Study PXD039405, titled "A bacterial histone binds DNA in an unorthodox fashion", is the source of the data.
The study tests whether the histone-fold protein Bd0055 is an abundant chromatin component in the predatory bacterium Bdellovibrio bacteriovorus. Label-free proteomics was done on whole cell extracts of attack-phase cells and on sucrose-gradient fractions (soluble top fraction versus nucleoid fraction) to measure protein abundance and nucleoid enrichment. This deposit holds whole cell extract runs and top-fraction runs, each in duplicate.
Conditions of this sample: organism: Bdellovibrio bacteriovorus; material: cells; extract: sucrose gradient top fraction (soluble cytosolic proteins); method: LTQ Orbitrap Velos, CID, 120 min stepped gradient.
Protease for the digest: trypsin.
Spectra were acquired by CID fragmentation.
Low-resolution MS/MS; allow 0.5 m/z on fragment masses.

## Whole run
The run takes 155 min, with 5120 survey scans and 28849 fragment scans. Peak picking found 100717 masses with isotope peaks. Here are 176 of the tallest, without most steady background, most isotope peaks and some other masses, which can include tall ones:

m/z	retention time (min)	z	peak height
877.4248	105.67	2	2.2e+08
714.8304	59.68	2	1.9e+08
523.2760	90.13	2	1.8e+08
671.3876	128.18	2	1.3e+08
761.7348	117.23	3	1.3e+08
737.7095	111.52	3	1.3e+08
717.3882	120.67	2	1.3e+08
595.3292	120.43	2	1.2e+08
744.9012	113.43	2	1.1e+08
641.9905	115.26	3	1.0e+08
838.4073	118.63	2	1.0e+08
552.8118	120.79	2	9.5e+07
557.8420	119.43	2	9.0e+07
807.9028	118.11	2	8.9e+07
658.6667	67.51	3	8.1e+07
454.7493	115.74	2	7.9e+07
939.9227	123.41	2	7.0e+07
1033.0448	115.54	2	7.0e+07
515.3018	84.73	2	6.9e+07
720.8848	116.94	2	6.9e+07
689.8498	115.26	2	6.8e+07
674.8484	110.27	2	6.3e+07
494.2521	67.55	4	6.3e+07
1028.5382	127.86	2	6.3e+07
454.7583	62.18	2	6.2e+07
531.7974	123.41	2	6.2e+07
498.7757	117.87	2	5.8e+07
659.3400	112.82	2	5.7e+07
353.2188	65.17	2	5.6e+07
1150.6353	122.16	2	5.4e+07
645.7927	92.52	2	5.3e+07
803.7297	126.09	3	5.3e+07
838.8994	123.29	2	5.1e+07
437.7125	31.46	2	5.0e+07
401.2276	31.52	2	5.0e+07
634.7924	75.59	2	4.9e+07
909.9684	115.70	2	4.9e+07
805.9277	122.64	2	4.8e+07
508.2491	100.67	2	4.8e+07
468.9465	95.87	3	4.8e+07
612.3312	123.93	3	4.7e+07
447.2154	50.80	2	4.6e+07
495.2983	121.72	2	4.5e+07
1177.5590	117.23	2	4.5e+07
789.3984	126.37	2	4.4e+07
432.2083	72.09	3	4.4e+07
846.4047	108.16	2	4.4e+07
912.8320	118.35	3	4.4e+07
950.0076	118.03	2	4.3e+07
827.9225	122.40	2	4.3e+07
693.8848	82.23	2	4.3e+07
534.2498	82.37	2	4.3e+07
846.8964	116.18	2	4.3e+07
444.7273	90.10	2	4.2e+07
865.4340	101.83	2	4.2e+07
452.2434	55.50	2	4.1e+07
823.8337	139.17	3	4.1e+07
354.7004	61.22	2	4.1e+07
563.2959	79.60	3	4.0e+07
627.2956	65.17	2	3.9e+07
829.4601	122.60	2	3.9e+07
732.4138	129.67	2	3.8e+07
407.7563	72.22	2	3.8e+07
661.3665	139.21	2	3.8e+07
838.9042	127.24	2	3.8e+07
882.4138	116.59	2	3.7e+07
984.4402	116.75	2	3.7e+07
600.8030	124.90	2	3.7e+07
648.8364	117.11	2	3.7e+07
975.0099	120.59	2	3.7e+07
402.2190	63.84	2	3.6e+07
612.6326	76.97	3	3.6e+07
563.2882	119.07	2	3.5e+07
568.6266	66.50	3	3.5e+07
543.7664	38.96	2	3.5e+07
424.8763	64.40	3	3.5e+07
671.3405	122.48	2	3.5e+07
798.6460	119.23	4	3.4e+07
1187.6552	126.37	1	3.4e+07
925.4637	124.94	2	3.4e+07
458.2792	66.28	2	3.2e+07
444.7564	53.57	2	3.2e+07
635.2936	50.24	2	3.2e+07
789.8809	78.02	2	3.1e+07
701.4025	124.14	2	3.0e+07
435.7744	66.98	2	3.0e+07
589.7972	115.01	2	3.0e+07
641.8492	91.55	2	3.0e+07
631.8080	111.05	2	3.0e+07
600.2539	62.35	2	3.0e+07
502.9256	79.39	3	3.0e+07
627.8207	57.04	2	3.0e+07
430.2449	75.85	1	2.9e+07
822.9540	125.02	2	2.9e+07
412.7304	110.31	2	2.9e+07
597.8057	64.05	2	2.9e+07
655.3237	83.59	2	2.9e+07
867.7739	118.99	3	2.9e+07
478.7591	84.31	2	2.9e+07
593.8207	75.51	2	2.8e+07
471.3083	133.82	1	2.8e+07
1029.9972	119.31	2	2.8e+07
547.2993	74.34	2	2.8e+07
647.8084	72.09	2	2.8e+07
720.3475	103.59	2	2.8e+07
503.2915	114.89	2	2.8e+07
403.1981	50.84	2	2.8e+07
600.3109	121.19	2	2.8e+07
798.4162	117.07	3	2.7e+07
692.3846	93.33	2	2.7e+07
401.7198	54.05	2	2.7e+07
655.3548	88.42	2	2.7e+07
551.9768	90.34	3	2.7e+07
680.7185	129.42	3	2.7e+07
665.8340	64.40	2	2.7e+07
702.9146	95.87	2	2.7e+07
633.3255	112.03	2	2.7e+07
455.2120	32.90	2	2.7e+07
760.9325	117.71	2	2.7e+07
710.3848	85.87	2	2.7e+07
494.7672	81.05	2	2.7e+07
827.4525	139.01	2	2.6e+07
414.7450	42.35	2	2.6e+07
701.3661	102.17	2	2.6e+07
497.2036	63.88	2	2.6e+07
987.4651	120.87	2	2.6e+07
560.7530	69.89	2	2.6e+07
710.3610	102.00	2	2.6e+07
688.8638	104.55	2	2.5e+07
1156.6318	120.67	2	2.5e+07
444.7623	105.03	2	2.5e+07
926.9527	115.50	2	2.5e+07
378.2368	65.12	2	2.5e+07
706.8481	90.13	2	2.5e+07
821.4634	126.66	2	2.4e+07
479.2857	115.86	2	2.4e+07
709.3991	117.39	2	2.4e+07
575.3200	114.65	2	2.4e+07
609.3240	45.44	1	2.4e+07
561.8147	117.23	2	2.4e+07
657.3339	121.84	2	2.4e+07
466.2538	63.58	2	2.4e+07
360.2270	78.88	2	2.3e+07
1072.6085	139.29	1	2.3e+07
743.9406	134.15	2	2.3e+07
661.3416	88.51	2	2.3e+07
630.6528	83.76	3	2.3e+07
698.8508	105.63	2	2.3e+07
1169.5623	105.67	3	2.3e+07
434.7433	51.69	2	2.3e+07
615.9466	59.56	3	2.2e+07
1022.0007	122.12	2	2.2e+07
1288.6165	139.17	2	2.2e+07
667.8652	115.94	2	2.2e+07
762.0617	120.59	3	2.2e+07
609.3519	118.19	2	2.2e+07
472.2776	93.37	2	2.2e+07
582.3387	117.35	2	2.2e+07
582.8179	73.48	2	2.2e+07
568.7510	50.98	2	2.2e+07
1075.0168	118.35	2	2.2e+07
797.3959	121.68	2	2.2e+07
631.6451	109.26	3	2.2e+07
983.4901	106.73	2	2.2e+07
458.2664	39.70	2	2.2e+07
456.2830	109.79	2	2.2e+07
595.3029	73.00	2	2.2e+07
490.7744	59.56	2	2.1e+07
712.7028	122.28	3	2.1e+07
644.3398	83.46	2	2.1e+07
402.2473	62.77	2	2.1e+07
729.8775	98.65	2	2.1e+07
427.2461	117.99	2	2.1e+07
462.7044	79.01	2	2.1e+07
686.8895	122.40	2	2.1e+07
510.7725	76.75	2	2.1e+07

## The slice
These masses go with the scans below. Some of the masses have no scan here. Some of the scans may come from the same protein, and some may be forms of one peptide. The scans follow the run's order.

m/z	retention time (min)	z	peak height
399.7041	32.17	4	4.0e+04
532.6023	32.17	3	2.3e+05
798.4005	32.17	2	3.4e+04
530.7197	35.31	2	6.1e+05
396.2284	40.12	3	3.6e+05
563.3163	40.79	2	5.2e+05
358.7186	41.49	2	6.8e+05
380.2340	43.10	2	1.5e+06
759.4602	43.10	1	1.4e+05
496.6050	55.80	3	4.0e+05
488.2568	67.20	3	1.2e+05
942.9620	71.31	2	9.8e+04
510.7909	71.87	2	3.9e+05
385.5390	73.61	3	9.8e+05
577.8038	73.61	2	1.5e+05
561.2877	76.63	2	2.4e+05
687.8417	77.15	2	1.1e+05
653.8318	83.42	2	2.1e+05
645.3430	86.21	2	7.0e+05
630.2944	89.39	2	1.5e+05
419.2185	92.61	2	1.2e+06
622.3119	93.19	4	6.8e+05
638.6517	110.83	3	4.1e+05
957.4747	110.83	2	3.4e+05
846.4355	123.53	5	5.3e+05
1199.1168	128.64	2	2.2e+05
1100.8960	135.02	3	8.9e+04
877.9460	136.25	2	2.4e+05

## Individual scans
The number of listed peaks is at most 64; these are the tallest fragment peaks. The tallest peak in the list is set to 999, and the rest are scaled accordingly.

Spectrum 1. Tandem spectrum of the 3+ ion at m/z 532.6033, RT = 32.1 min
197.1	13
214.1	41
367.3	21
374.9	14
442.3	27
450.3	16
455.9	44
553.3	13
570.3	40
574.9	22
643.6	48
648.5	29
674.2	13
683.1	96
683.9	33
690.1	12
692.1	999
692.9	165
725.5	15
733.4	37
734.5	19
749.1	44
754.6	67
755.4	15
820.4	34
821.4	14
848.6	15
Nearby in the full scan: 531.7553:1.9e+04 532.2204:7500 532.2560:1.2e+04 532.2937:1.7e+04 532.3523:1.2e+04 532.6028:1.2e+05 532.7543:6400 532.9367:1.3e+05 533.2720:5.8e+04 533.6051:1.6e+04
Marked peaks: 692.1 = y12(2+), 683.1 = y12-H2O(2+), 643.6 = y11(2+), 749.1 = y13(2+), 214.1 = b2, 570.3 = y5, 733.4 = y6, 820.4 = y7, 442.3 = y4, 574.9 = y10(2+), 367.3 = y6(2+), 734.5 = y6 13C, 821.4 = y7 13C
Call: VNPHSQLSYQSHAK (high)
From: mannose-1-phosphate guanylyltransferase (manC, Q6MJ44)

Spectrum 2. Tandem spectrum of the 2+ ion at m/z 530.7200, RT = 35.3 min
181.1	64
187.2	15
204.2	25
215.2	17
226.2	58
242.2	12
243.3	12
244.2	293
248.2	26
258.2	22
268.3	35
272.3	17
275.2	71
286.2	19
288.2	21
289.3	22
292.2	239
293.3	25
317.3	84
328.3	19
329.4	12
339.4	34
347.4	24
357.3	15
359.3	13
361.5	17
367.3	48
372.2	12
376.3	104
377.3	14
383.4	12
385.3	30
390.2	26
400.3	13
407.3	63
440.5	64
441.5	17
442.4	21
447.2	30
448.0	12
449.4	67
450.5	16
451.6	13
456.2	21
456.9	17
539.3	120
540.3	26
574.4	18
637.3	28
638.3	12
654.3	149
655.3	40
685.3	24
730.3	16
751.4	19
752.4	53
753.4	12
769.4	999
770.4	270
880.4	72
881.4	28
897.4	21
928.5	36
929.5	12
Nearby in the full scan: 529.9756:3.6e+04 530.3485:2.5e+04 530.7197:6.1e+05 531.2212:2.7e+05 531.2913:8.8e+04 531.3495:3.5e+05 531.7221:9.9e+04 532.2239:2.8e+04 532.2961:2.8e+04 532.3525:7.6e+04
Marked peaks: 769.4 = y6, 770.4 = y6 13C, 292.2 = b2, 654.3 = y5, 539.3 = y4, 376.3 = y3, 880.4 = y7-NH3, 275.2 = b2-NH3, 449.4 = y7(2+), 407.3 = b3, 752.4 = y6-NH3, 655.3 = y5 13C, 928.5 = b7, 385.3 = y6(2+), 637.3 = y5-NH3, 881.4 = y7-NH3 13C, 390.2 = b3-NH3, 540.3 = y4 13C, 685.3 = b5, 289.3 = y2, 897.4 = y7, 377.3 = y3 13C, 753.4 = y6-NH3 13C, 929.5 = b7 13C, 638.3 = y5-NH3 13C
Call: YQDDYSRN (very high)
From: mannose-1-phosphate guanylyltransferase (manC, Q6MJ44)

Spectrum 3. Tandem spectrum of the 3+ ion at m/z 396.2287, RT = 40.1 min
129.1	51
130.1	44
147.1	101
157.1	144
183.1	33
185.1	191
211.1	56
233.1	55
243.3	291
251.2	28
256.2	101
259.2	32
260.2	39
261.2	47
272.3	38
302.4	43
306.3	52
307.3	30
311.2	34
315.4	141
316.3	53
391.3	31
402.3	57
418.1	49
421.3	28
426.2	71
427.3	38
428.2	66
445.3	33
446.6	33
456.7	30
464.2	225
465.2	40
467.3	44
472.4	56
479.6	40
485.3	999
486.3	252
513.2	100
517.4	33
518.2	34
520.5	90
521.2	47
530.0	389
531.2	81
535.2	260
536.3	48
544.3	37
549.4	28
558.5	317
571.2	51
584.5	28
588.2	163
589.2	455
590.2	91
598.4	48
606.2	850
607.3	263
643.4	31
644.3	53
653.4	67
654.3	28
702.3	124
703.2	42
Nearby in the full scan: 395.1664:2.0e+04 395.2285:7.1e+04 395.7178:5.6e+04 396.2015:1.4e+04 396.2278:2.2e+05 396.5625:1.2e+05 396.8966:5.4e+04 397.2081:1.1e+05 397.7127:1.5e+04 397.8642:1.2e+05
Marked peaks: 485.3 = y5, 589.2 = b6, 530.0 = y10(2+), 558.5 = y11(2+), 243.3 = y5(2+), 702.3 = b7, 147.1 = y1, 590.2 = b6 13C, 598.4 = y6, 703.2 = b7 13C
Call: AGSHVHIPLGAK (very high)
From: mannose-1-phosphate guanylyltransferase (manC, Q6MJ44)

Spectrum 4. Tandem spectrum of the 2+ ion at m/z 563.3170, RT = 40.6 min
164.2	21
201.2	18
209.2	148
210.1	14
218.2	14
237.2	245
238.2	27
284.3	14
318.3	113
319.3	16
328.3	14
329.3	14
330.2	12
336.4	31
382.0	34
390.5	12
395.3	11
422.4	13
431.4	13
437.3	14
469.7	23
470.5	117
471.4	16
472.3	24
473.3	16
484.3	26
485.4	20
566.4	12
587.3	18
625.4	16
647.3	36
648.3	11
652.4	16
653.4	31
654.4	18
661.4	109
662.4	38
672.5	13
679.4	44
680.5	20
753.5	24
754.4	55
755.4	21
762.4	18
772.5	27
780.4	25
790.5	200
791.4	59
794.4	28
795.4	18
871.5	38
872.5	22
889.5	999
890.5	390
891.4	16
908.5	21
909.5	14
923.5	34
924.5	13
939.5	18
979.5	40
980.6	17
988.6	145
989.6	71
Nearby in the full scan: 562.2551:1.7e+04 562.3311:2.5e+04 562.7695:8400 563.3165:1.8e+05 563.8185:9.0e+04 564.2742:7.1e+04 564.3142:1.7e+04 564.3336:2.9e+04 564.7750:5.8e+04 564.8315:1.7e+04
Marked peaks: 889.5 = y8, 890.5 = y8 13C, 237.2 = b2, 790.5 = y7, 209.2 = a2, 988.6 = y9, 318.3 = b3-H2O, 661.4 = y6, 989.6 = y9 13C, 791.4 = y7 13C, 679.4 = b6, 979.5 = b9, 871.5 = y8-H2O, 336.4 = b3, 772.5 = y7-H2O, 780.4 = b7, 908.5 = b8, 680.5 = b6 13C, 980.6 = b9 13C, 909.5 = b8 13C
Call: HVVETLTQAK (very high)
From: mannose-1-phosphate guanylyltransferase (manC, Q6MJ44)

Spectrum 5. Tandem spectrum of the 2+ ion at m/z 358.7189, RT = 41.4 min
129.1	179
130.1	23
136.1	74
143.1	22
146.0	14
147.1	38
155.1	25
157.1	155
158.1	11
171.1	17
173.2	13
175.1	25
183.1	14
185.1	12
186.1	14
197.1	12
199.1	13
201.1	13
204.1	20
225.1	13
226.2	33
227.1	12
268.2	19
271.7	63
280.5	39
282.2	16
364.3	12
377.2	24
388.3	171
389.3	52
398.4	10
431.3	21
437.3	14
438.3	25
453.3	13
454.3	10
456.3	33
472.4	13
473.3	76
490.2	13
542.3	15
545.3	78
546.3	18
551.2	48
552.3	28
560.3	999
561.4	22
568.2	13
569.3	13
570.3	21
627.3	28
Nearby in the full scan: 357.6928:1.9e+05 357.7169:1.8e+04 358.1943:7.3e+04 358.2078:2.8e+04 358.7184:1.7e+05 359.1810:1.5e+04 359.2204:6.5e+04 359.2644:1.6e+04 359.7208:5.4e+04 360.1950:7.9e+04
Marked peaks: 560.3 = y6, 129.1 = a2 or y1-H2O, 157.1 = b2, 473.3 = y5, 147.1 = y1, 226.2 = b3-H2O, 438.3 = b5-H2O, 561.4 = y6 13C, 570.3 = b7
Call: GVSIVGGK (moderate)
From: Pseudouridylate synthase (B9G79_03090, A0A1Z3N574), if the peptide is right

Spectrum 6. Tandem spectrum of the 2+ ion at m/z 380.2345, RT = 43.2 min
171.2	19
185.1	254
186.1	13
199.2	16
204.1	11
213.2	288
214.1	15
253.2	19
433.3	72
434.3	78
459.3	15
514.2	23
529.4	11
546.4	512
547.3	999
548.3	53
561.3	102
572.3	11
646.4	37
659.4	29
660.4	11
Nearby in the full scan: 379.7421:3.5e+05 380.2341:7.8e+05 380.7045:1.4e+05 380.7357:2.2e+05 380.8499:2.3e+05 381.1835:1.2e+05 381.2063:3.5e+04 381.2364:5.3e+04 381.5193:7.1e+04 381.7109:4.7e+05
Marked peaks: 547.3 = y5, 213.2 = b2, 185.1 = a2, 434.3 = y4, 548.3 = y5 13C, 646.4 = y6, 204.1 = y2
Call: IVITEGK (very high)
From: Pseudouridylate synthase (B9G79_03090, A0A1Z3N574)

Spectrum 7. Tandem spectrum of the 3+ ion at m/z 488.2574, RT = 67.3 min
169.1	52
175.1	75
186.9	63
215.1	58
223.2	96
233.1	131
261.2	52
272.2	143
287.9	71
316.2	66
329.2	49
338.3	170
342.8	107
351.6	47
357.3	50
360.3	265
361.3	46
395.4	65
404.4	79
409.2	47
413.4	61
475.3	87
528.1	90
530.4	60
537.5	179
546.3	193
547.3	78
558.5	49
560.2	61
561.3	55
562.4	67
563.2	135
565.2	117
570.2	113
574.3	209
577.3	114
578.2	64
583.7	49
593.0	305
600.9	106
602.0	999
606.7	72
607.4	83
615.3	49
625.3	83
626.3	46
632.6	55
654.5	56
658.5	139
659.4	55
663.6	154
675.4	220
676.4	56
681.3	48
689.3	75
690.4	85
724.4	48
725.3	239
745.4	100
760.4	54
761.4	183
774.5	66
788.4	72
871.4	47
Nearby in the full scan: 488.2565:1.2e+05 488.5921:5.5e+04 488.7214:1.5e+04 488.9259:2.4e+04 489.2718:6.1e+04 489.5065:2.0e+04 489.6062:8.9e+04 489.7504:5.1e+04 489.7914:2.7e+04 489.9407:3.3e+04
Marked peaks: 602.0 = y11(2+), 593.0 = y11-H2O(2+), 360.3 = y3, 675.4 = y6, 574.3 = y5, 537.5 = y10(2+), 338.3 = y6(2+), 658.5 = y12(2+), 233.1 = a2, 475.3 = y4, 689.3 = b6, 175.1 = y1, 788.4 = b7, 774.5 = y7, 676.4 = y6 13C, 261.2 = b2, 361.3 = y3 13C
Call: M(+15.99)IEEGLVTVN(+0.98)GKR (very high)
From: Pseudouridylate synthase (B9G79_03090, A0A1Z3N574)

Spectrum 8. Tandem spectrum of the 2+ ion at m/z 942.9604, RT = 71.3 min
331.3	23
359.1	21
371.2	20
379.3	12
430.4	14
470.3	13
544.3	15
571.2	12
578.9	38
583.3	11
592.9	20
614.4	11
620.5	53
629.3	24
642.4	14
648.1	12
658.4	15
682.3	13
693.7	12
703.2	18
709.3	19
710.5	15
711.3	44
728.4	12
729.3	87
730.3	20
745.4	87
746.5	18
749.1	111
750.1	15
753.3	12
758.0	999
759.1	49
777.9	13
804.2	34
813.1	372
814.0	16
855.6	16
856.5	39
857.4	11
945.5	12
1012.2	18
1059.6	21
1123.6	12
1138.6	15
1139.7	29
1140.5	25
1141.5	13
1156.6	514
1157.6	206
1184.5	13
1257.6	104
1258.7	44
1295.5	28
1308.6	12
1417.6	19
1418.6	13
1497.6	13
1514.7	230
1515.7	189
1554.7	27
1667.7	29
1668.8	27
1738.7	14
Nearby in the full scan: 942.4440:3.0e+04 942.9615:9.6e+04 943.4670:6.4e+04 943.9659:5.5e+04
Marked peaks: 758.0 = y14(2+), 1156.6 = y11, 813.1 = y15-H2O(2+), 1514.7 = y14, 1157.6 = y11 13C, 1515.7 = y14 13C, 749.1 = y14-H2O(2+), 1257.6 = y12, 745.4 = y7, 729.3 = b6, 620.5 = y12-H2O(2+), 1258.7 = y12 13C, 711.3 = b6-H2O, 856.5 = y8-NH3, 578.9 = y11(2+), 1139.7 = y11-NH3, 1667.7 = b15, 1554.7 = b14, 1668.8 = b15 13C, 629.3 = y12(2+), 331.3 = y3, 1059.6 = y10, 730.3 = b6 13C, 746.5 = y7 13C, 544.3 = y5, 857.4 = y8-NH3 13C
Call: LEQPC(+57.02)TPDAQSNNVIAK (very high)
From: Stress response kinase A (srkA, Q6MH53)

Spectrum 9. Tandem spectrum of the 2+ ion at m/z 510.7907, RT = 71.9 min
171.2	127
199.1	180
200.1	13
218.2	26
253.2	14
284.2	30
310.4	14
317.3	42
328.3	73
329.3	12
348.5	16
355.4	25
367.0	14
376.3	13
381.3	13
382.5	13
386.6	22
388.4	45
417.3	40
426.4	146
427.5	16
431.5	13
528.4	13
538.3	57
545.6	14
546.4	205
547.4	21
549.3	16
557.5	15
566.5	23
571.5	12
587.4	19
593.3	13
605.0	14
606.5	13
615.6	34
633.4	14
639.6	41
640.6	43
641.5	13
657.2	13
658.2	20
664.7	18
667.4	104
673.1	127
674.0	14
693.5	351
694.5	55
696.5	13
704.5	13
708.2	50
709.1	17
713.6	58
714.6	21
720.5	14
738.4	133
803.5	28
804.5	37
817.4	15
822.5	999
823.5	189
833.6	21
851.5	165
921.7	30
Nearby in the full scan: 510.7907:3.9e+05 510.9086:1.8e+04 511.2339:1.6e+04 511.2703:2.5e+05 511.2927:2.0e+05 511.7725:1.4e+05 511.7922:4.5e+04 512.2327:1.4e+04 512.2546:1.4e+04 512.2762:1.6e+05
Marked peaks: 822.5 = y8, 693.5 = y7, 546.4 = y6 or b5, 823.5 = y8 13C, 199.1 = b2, 171.2 = a2, 328.3 = b3, 694.5 = y7 13C, 388.4 = y4, 317.3 = y3, 804.5 = y8-H2O, 921.7 = y9, 803.5 = b8, 218.2 = y2
Call: VVEFASAVAK (very high)
From: mannose-1-phosphate guanylyltransferase (manC, Q6MJ44)

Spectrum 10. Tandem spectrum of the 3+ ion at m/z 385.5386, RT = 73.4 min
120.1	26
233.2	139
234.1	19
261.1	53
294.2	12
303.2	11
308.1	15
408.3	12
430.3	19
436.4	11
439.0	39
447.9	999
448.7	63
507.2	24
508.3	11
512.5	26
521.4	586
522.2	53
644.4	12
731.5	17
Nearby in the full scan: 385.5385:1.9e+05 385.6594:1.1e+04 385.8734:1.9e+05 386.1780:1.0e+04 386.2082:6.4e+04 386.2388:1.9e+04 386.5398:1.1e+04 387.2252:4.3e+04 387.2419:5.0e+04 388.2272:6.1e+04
Marked peaks: 447.9 = y7(2+), 521.4 = y8(2+), 233.2 = a2, 261.1 = b2, 439.0 = y7-H2O(2+), 120.1 = imm. F, 512.5 = y8-H2O(2+), 507.2 = y4, 731.5 = y6, 294.2 = y2, 644.4 = y5, 508.3 = y4 13C
Call: LFYSHVNFK (very high)
From: Lipoprotein (Bd0735, Q6MPV5)

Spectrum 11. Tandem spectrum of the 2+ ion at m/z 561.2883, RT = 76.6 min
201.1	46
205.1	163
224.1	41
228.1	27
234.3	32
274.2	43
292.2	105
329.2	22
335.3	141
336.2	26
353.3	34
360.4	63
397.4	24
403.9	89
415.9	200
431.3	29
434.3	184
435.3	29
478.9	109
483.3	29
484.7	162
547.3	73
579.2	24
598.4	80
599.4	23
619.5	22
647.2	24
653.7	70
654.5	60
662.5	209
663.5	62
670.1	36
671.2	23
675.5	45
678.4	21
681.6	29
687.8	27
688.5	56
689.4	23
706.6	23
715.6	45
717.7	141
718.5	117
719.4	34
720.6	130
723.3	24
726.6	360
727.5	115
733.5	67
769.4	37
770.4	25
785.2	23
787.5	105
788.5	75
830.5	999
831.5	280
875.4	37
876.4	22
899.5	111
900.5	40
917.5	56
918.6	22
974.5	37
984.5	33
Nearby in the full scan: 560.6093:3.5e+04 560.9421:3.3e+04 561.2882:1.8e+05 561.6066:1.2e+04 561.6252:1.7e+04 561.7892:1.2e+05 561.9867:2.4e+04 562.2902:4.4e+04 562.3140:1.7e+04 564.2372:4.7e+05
Marked peaks: 830.5 = y7, 831.5 = y7 13C, 415.9 = y7(2+), 434.3 = y4, 205.1 = b2, 335.3 = y3, 899.5 = y8-H2O, 478.9 = y9-H2O(2+), 292.2 = b3, 787.5 = b7, 733.5 = y6, 917.5 = y8, 688.5 = b6, 274.2 = b3-H2O, 974.5 = y9, 769.4 = b7-H2O, 234.3 = y2, 435.3 = y4 13C, 689.4 = b6 13C, 918.6 = y8 13C
Call: M(+15.99)GSPWIVTSK (very high)
From: mannose-1-phosphate guanylyltransferase (manC, Q6MJ44)

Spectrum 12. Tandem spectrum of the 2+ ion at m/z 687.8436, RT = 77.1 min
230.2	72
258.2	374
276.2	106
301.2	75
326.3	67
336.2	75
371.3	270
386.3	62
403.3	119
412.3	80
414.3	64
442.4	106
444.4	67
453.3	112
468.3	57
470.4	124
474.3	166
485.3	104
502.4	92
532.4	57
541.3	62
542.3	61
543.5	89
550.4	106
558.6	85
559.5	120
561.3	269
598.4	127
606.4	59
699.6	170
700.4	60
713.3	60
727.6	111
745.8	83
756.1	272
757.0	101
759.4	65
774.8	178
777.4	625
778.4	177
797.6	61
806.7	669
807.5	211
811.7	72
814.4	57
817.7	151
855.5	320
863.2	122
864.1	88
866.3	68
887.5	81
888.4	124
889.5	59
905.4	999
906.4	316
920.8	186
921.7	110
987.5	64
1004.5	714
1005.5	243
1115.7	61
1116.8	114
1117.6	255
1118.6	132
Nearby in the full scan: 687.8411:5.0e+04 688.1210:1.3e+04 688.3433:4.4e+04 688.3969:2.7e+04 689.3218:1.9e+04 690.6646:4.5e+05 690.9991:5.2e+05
Marked peaks: 905.4 = y8, 1004.5 = y9, 777.4 = y7, 258.2 = b2, 906.4 = y8 13C, 371.3 = b3, 561.3 = y5, 1117.6 = y10, 1005.5 = y9 13C, 778.4 = y7 13C, 474.3 = y4, 1118.6 = y10 13C, 598.4 = b5, 470.4 = b4, 888.4 = y8-NH3, 559.5 = y10(2+), 403.3 = y3, 453.3 = y8(2+), 442.4 = a4, 230.2 = a2, 759.4 = y7-H2O, 987.5 = y9-NH3, 386.3 = y3-NH3, 713.3 = b6, 889.5 = y8-NH3 13C, 814.4 = b7
Call: WAIVQDTSANNR (very high)
From: Peptidase S74 domain-containing protein (Bd2088, Q6MLC4)

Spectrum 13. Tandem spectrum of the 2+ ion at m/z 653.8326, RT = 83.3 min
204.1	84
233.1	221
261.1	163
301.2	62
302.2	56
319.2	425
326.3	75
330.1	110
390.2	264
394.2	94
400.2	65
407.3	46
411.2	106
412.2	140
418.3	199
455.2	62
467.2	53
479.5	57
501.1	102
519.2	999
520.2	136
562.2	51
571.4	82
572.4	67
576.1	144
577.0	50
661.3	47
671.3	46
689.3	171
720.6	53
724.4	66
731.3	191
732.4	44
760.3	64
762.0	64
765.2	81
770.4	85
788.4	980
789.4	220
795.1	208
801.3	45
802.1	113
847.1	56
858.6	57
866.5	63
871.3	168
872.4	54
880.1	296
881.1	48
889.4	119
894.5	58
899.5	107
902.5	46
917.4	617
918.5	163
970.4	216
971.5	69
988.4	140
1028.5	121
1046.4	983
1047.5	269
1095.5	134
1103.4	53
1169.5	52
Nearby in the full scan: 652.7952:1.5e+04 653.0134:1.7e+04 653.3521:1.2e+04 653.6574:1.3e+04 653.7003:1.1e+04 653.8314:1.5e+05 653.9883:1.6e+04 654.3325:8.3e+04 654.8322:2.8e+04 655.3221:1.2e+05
Relative to scan 7, this peptide measures about 156.10 Da lighter. Shared peaks include scan 7's b2 and b6. Shifted by that mass: scan 7's y3 to 204.1 (y2 here), y4 to 319.2 (y3 here), y5 to 418.3 (y4 here).
Marked peaks: 519.2 = y5 or b4, 1046.4 = y10, 788.4 = y8, 917.4 = y9, 319.2 = y3, 1047.5 = y10 13C, 390.2 = b3, 233.1 = a2, 789.4 = y8 13C, 970.4 = b9-H2O, 418.3 = y4, 731.3 = y7, 689.3 = b6, 871.3 = b8-H2O, 261.1 = b2, 918.5 = y9 13C, 576.1 = b5, 988.4 = b9, 1028.5 = y10-H2O, 889.4 = b8, 899.5 = y9-H2O, 501.1 = b4-H2O, 770.4 = b7-H2O or y8-H2O, 204.1 = y2, 571.4 = y11-H2O(2+), 971.5 = b9-H2O 13C, 400.2 = y4-H2O, 760.3 = a7, 872.4 = b8-H2O 13C, 1103.4 = b10, 577.0 = b5 13C, 661.3 = a6, 671.3 = b6-H2O, 732.4 = y7 13C
Call: M(+15.99)IEEGLVTVN(+0.98)GK (very high)
From: Pseudouridylate synthase (B9G79_03090, A0A1Z3N574)

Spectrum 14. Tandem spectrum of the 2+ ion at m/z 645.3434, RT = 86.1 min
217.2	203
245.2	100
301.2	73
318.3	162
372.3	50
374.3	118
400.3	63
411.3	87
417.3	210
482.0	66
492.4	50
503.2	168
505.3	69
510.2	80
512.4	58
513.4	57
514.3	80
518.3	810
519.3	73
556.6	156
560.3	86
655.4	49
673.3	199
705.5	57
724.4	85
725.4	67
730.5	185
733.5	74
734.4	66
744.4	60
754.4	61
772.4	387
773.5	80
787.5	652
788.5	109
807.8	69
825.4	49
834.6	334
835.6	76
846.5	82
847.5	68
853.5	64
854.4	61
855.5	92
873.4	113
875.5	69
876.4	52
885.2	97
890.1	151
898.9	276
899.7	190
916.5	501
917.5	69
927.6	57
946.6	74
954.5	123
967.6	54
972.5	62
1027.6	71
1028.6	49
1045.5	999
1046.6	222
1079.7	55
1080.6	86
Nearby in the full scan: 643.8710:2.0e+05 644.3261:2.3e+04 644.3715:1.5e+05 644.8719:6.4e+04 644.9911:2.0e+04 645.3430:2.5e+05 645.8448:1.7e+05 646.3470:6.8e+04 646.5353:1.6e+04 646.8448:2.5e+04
Marked peaks: 1045.5 = y10, 518.3 = y5, 787.5 = y8, 916.5 = y9, 772.4 = b7, 1046.6 = y10 13C, 417.3 = y4, 217.2 = a2, 673.3 = b6, 730.5 = y7, 503.2 = b4, 318.3 = y3, 954.5 = b9-H2O, 374.3 = b3, 873.4 = b8, 788.5 = y8 13C, 245.2 = b2, 855.5 = b8-H2O, 560.3 = b5, 514.3 = y10-H2O(2+), 773.5 = b7 13C, 301.2 = y3-NH3, 519.3 = y5 13C, 1027.6 = y10-H2O, 917.5 = y9 13C, 400.3 = y4-NH3, 972.5 = b9, 754.4 = b7-H2O, 744.4 = a7, 655.4 = b6-H2O
Call: MIEEGLVTVNGK (very high)
From: Pseudouridylate synthase (B9G79_03090, A0A1Z3N574)

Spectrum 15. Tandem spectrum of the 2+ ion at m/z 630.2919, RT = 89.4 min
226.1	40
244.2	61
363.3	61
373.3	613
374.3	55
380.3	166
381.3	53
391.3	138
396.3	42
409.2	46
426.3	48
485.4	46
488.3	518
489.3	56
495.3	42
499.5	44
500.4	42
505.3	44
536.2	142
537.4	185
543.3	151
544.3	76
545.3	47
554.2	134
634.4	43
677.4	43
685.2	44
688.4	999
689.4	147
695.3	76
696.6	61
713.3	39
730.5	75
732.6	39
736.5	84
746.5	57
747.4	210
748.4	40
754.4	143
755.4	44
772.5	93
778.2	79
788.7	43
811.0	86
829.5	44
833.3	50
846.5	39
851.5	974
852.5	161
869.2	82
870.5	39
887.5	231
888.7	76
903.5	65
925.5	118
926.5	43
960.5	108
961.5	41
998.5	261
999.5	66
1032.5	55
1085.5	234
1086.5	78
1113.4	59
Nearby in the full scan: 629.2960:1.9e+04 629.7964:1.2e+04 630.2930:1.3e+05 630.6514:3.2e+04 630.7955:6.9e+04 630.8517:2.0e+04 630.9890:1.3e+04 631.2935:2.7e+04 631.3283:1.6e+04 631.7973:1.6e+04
Marked peaks: 688.4 = y6, 851.5 = y7, 373.3 = y3, 488.3 = y4, 998.5 = y8, 1085.5 = y9, 887.5 = b8, 852.5 = y7 13C, 543.3 = y9(2+), 689.4 = y6 13C, 754.4 = b7-H2O, 391.3 = b4-H2O, 554.2 = b5-H2O, 772.5 = b7, 1086.5 = y9 13C, 999.5 = y8 13C, 244.2 = b3-H2O, 1113.4 = b10, 489.3 = y4 13C, 374.3 = y3 13C, 833.3 = y7-H2O, 426.3 = y7(2+), 409.2 = b4, 755.4 = b7-H2O 13C
Call: SSSFYSLDPEK (very high)
From: Stress response kinase A (srkA, Q6MH53)

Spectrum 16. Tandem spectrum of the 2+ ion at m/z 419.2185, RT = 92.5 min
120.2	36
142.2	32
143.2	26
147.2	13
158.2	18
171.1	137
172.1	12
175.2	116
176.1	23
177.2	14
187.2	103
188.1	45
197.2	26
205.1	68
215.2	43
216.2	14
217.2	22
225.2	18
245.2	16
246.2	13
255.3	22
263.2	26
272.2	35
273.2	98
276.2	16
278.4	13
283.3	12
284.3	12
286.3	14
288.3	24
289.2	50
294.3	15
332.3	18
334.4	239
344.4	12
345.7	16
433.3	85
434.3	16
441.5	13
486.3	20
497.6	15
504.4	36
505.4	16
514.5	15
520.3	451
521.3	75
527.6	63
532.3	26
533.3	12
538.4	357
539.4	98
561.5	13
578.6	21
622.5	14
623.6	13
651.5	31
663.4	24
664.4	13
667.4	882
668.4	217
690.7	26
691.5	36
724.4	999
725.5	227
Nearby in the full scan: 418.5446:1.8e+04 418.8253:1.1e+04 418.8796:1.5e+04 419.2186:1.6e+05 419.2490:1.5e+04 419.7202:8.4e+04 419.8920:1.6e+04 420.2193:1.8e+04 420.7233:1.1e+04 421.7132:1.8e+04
Marked peaks: 724.4 = y6, 667.4 = y5, 520.3 = y4, 334.4 = y5(2+), 725.5 = y6 13C, 668.4 = y5 13C, 171.1 = b2, 175.2 = y1, 433.3 = b4, 521.3 = y4 13C, 289.2 = y2-NH3, 120.2 = imm. F, 504.4 = a5, 532.3 = b5, 663.4 = b6, 288.3 = y2-H2O, 434.3 = b4 13C, 664.4 = b6 13C, 533.3 = b5 13C
Call: IGFDVMR (very high)
From: Pseudouridylate synthase (B9G79_03090, A0A1Z3N574)

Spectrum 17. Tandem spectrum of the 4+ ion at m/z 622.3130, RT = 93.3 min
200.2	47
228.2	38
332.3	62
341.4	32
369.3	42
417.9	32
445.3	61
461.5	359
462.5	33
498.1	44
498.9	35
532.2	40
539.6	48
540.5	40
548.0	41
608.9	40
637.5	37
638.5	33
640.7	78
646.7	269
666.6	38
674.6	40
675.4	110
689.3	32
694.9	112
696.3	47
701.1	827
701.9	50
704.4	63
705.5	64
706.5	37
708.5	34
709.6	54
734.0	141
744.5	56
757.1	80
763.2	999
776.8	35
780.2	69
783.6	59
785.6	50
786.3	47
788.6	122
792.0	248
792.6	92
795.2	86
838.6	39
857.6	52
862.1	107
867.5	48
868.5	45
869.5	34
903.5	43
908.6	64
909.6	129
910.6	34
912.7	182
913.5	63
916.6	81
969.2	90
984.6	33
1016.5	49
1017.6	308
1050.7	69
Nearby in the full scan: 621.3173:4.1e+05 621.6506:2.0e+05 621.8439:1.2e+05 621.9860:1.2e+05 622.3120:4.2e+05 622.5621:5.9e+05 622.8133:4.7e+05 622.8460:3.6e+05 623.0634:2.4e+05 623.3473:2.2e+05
Marked peaks: no ion series assigned
Call: none found

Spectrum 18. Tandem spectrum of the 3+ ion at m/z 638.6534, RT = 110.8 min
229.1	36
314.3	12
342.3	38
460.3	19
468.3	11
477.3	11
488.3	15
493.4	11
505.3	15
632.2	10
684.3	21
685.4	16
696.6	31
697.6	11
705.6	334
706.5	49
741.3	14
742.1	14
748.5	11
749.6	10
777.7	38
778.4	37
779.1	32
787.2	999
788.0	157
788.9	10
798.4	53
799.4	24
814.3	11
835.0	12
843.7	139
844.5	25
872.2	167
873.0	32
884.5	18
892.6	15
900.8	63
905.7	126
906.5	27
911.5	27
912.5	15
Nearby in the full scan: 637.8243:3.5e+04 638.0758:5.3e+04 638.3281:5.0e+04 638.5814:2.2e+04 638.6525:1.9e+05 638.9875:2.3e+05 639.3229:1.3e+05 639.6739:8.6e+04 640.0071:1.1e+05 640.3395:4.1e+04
Marked peaks: 787.2 = y13(2+), 705.6 = y12(2+), 872.2 = y15(2+), 843.7 = y14(2+), 798.4 = y7, 342.3 = b4, 229.1 = b3, 911.5 = y8, 799.4 = y7 13C, 684.3 = y6, 912.5 = y8 13C
Call: NGGLYFLTHINSESAYK (very high)
From: Lipoprotein (Bd0735, Q6MPV5)

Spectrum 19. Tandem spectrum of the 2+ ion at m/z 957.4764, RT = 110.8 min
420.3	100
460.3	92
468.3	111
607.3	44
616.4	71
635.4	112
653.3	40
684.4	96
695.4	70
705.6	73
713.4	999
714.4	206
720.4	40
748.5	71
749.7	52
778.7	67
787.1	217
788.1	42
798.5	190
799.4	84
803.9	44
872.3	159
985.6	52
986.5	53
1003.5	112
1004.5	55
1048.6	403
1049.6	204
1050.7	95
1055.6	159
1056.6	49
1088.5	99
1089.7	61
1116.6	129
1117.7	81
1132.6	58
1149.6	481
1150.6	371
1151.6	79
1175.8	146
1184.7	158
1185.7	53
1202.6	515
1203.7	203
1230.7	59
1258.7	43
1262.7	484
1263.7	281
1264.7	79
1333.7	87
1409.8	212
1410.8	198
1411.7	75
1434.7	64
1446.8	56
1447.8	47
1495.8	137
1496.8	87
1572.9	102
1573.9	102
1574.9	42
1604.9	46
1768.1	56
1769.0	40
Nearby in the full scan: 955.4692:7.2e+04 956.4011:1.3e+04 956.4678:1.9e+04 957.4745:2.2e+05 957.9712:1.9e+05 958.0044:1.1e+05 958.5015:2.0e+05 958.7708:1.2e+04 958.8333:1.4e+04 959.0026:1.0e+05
The same neutral mass as scan 18, in a different charge state and at about the same time. Recurring here: that scan's y6, y7, y12(2+), y13(2+) and y15(2+).
Marked peaks: 1262.7 = y11, 1149.6 = y10, 1048.6 = y9, 1150.6 = y10 13C, 1263.7 = y11 13C, 787.1 = y13(2+), 1409.8 = y12, 1049.6 = y9 13C, 1410.8 = y12 13C, 798.5 = y7, 872.3 = y15(2+), 1116.6 = b10, 1003.5 = b9, 635.4 = b6-NH3, 468.3 = y4, 1573.9 = y13 13C, 1572.9 = y13, 684.4 = y6, 799.4 = y7 13C, 1117.7 = b10 13C, 705.6 = y12(2+), 748.5 = b7-NH3, 1230.7 = b11, 1132.6 = y10-NH3, 1768.1 = b16, 1446.8 = b13, 1004.5 = b9 13C, 986.5 = b9-NH3, 985.6 = b9-H2O, 1447.8 = b13 13C, 1604.9 = b15, 1769.0 = b16 13C
Call: NGGLYFLTHINSESAYK (very high)
From: Lipoprotein (Bd0735, Q6MPV5)

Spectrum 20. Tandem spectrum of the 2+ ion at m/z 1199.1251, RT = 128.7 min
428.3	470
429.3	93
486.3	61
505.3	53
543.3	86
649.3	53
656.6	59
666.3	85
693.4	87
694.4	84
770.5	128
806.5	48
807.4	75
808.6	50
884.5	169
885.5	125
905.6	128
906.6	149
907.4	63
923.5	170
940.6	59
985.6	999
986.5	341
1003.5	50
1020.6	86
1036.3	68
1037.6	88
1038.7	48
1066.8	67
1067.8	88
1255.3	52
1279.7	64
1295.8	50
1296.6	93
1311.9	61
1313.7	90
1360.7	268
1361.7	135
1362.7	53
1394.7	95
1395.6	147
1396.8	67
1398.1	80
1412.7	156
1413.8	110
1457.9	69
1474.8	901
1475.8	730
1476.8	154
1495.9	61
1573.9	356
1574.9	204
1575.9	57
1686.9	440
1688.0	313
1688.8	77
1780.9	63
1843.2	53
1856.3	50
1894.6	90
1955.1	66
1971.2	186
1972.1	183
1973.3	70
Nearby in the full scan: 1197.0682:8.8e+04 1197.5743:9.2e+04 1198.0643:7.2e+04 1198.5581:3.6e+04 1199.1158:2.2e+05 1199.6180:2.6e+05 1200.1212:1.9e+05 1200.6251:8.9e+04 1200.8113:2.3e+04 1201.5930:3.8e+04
Marked peaks: 985.6 = y9, 1474.8 = y13, 1475.8 = y13 13C, 428.3 = y4, 1686.9 = y15, 1573.9 = y14, 986.5 = y9 13C, 1688.0 = y15 13C, 1360.7 = y12, 1574.9 = y14 13C, 923.5 = b9, 884.5 = y8, 1412.7 = b13, 906.6 = b9-NH3, 1395.6 = b13-NH3, 1361.7 = y12 13C, 770.5 = y7, 1413.8 = b13 13C, 1394.7 = b13-H2O, 1296.6 = b12-NH3, 429.3 = y4 13C, 1313.7 = b12, 1037.6 = b10, 693.4 = b7-H2O, 1020.6 = b10-NH3, 543.3 = y5, 807.4 = b8-NH3, 1036.3 = y20(2+), 1396.8 = b13-NH3 13C, 907.4 = b9-NH3 13C, 1495.9 = b14-H2O, 656.6 = y6, 1295.8 = b12-H2O, 806.5 = b8-H2O, 1038.7 = b10 13C
Call: YYGNGGVLVNYLVTNNLDPVGR (high)
From: Lipoprotein (Bd0735, Q6MPV5)

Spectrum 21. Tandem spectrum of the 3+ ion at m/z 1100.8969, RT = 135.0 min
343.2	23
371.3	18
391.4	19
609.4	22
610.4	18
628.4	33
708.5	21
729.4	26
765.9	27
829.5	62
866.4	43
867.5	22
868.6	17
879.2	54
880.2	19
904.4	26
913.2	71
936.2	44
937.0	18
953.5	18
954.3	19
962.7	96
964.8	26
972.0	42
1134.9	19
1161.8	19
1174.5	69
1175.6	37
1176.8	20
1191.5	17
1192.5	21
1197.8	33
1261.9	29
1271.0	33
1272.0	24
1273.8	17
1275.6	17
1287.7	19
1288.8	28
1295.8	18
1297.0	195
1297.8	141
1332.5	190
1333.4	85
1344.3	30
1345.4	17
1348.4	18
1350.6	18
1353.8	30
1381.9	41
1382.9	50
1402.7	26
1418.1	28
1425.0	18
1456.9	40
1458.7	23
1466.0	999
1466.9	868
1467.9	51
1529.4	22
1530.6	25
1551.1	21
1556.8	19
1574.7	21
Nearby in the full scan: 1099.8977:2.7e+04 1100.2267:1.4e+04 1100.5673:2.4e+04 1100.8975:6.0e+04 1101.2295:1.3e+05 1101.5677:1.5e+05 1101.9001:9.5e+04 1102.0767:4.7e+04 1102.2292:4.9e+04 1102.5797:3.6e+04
Marked peaks: 1466.0 = y27(2+), 1297.0 = y23(2+) or b25(2+), 1332.5 = y24(2+), 1174.5 = y10, 829.5 = b17(2+), 1381.9 = y25(2+), 1456.9 = y27-H2O(2+), 1175.6 = y10 13C, 765.9 = y13(2+), 1402.7 = y12, 1530.6 = y13, 343.2 = a4, 1529.4 = b29(2+), 609.4 = y5, 708.5 = y6, 1551.1 = y29(2+), 1556.8 = b16
Call: AEGIPAVAPLLQGHDSTLQEVDGMYVAFFPK (very high)
From: Stress response kinase A (srkA, Q6MH53)

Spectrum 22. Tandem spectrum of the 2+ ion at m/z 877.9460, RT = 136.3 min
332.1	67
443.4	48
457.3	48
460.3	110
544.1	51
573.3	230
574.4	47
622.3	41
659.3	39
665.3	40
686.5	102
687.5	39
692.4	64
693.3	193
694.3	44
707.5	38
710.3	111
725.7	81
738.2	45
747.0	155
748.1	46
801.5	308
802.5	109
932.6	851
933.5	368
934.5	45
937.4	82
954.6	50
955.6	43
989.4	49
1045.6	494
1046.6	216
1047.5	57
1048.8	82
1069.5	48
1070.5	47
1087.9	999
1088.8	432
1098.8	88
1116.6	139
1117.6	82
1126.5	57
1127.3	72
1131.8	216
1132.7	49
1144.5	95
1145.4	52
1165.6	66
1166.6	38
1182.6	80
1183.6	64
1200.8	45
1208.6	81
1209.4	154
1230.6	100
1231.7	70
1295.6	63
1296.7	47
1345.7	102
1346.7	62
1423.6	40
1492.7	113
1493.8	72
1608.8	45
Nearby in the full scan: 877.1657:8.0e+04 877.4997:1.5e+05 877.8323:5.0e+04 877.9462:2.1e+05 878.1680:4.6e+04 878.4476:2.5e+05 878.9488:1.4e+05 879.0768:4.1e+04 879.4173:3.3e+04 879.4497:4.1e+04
Marked peaks: 932.6 = y8, 1045.6 = y9, 933.5 = y8 13C, 801.5 = y7, 573.3 = y5, 1046.6 = y9 13C, 693.3 = b6-NH3, 747.0 = y13(2+), 1116.6 = y10, 1492.7 = y13, 710.3 = b6, 460.3 = y4, 802.5 = y7 13C, 686.5 = y6, 1345.7 = y12, 1230.6 = y11, 1117.6 = y10 13C, 937.4 = b8-NH3, 1182.6 = b10, 1493.8 = y13 13C, 1231.7 = y11 13C, 332.1 = y3, 1165.6 = b10-NH3, 692.4 = b6-H2O, 1183.6 = b10 13C, 1295.6 = b11, 1346.7 = y12 13C, 954.6 = b8, 443.4 = y4-NH3, 1069.5 = b9, 1296.7 = b11 13C, 574.4 = y5 13C, 1608.8 = b14, 694.3 = b6-NH3 13C, 622.3 = b5-NH3, 1423.6 = b12, 687.5 = y6 13C, 1166.6 = b10-NH3 13C
Call: YVFDNAIMDILQNAK (very high)
From: UTP--glucose-1-phosphate uridylyltransferase (galF, Q6MGZ2)

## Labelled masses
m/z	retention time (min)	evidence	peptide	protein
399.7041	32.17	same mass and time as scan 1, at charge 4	VNPHSQLSYQSHAK	manC
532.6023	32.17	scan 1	VNPHSQLSYQSHAK	manC
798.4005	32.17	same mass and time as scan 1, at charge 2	VNPHSQLSYQSHAK	manC
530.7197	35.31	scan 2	YQDDYSRN	manC
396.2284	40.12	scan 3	AGSHVHIPLGAK	manC
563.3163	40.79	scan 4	HVVETLTQAK	manC
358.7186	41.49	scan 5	GVSIVGGK (uncertain)	Pseudouridylate synthase (A0A1Z3N574), if the peptide is right
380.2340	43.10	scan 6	IVITEGK	Pseudouridylate synthase (A0A1Z3N574)
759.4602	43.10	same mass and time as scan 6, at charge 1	IVITEGK	Pseudouridylate synthase (A0A1Z3N574)
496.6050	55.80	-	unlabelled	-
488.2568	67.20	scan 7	M(+15.99)IEEGLVTVN(+0.98)GKR	Pseudouridylate synthase (A0A1Z3N574)
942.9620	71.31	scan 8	LEQPC(+57.02)TPDAQSNNVIAK	srkA
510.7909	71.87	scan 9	VVEFASAVAK	manC
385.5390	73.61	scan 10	LFYSHVNFK	Lipoprotein (Q6MPV5)
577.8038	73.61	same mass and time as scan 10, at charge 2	LFYSHVNFK	Lipoprotein (Q6MPV5)
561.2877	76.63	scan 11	M(+15.99)GSPWIVTSK	manC
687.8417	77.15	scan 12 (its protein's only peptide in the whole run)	WAIVQDTSANNR	Peptidase S74 domain-containing protein (Q6MLC4) (rests on one peptide)
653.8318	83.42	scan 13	M(+15.99)IEEGLVTVN(+0.98)GK	Pseudouridylate synthase (A0A1Z3N574)
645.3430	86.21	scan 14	MIEEGLVTVNGK	Pseudouridylate synthase (A0A1Z3N574)
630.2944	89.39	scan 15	SSSFYSLDPEK	srkA
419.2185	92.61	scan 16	IGFDVMR	Pseudouridylate synthase (A0A1Z3N574)
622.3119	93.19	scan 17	unlabelled	-
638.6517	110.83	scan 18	NGGLYFLTHINSESAYK	Lipoprotein (Q6MPV5)
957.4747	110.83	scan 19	NGGLYFLTHINSESAYK	Lipoprotein (Q6MPV5)
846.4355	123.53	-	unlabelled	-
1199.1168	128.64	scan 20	YYGNGGVLVNYLVTNNLDPVGR	Lipoprotein (Q6MPV5)
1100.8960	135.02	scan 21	AEGIPAVAPLLQGHDSTLQEVDGMYVAFFPK	srkA
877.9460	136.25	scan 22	YVFDNAIMDILQNAK	galF

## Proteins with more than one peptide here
- Scans 1, 2, 3, 4, 9 and 11: 6 peptides of mannose-1-phosphate guanylyltransferase (manC, Q6MJ44). These scans cover residues 45-54, 128-137, 336-345, 378-391, 416-427 and 457-464 of its 464 residues.
- Scans 6, 7, 13, 14 and 16: 4 peptides of Pseudouridylate synthase (B9G79_03090, A0A1Z3N574). These scans cover residues 30-42, 194-200 and 211-217 of its 294 residues. Scan 5 may belong here too.
- Scans 8, 15 and 21: 3 peptides of Stress response kinase A (srkA, Q6MH53). These scans cover residues 4-14, 45-61 and 85-115 of its 324 residues.
- Scans 10, 18, 19 and 20: 3 peptides of Lipoprotein (Bd0735, Q6MPV5). These scans cover residues 112-120, 197-213 and 222-243 of its 301 residues.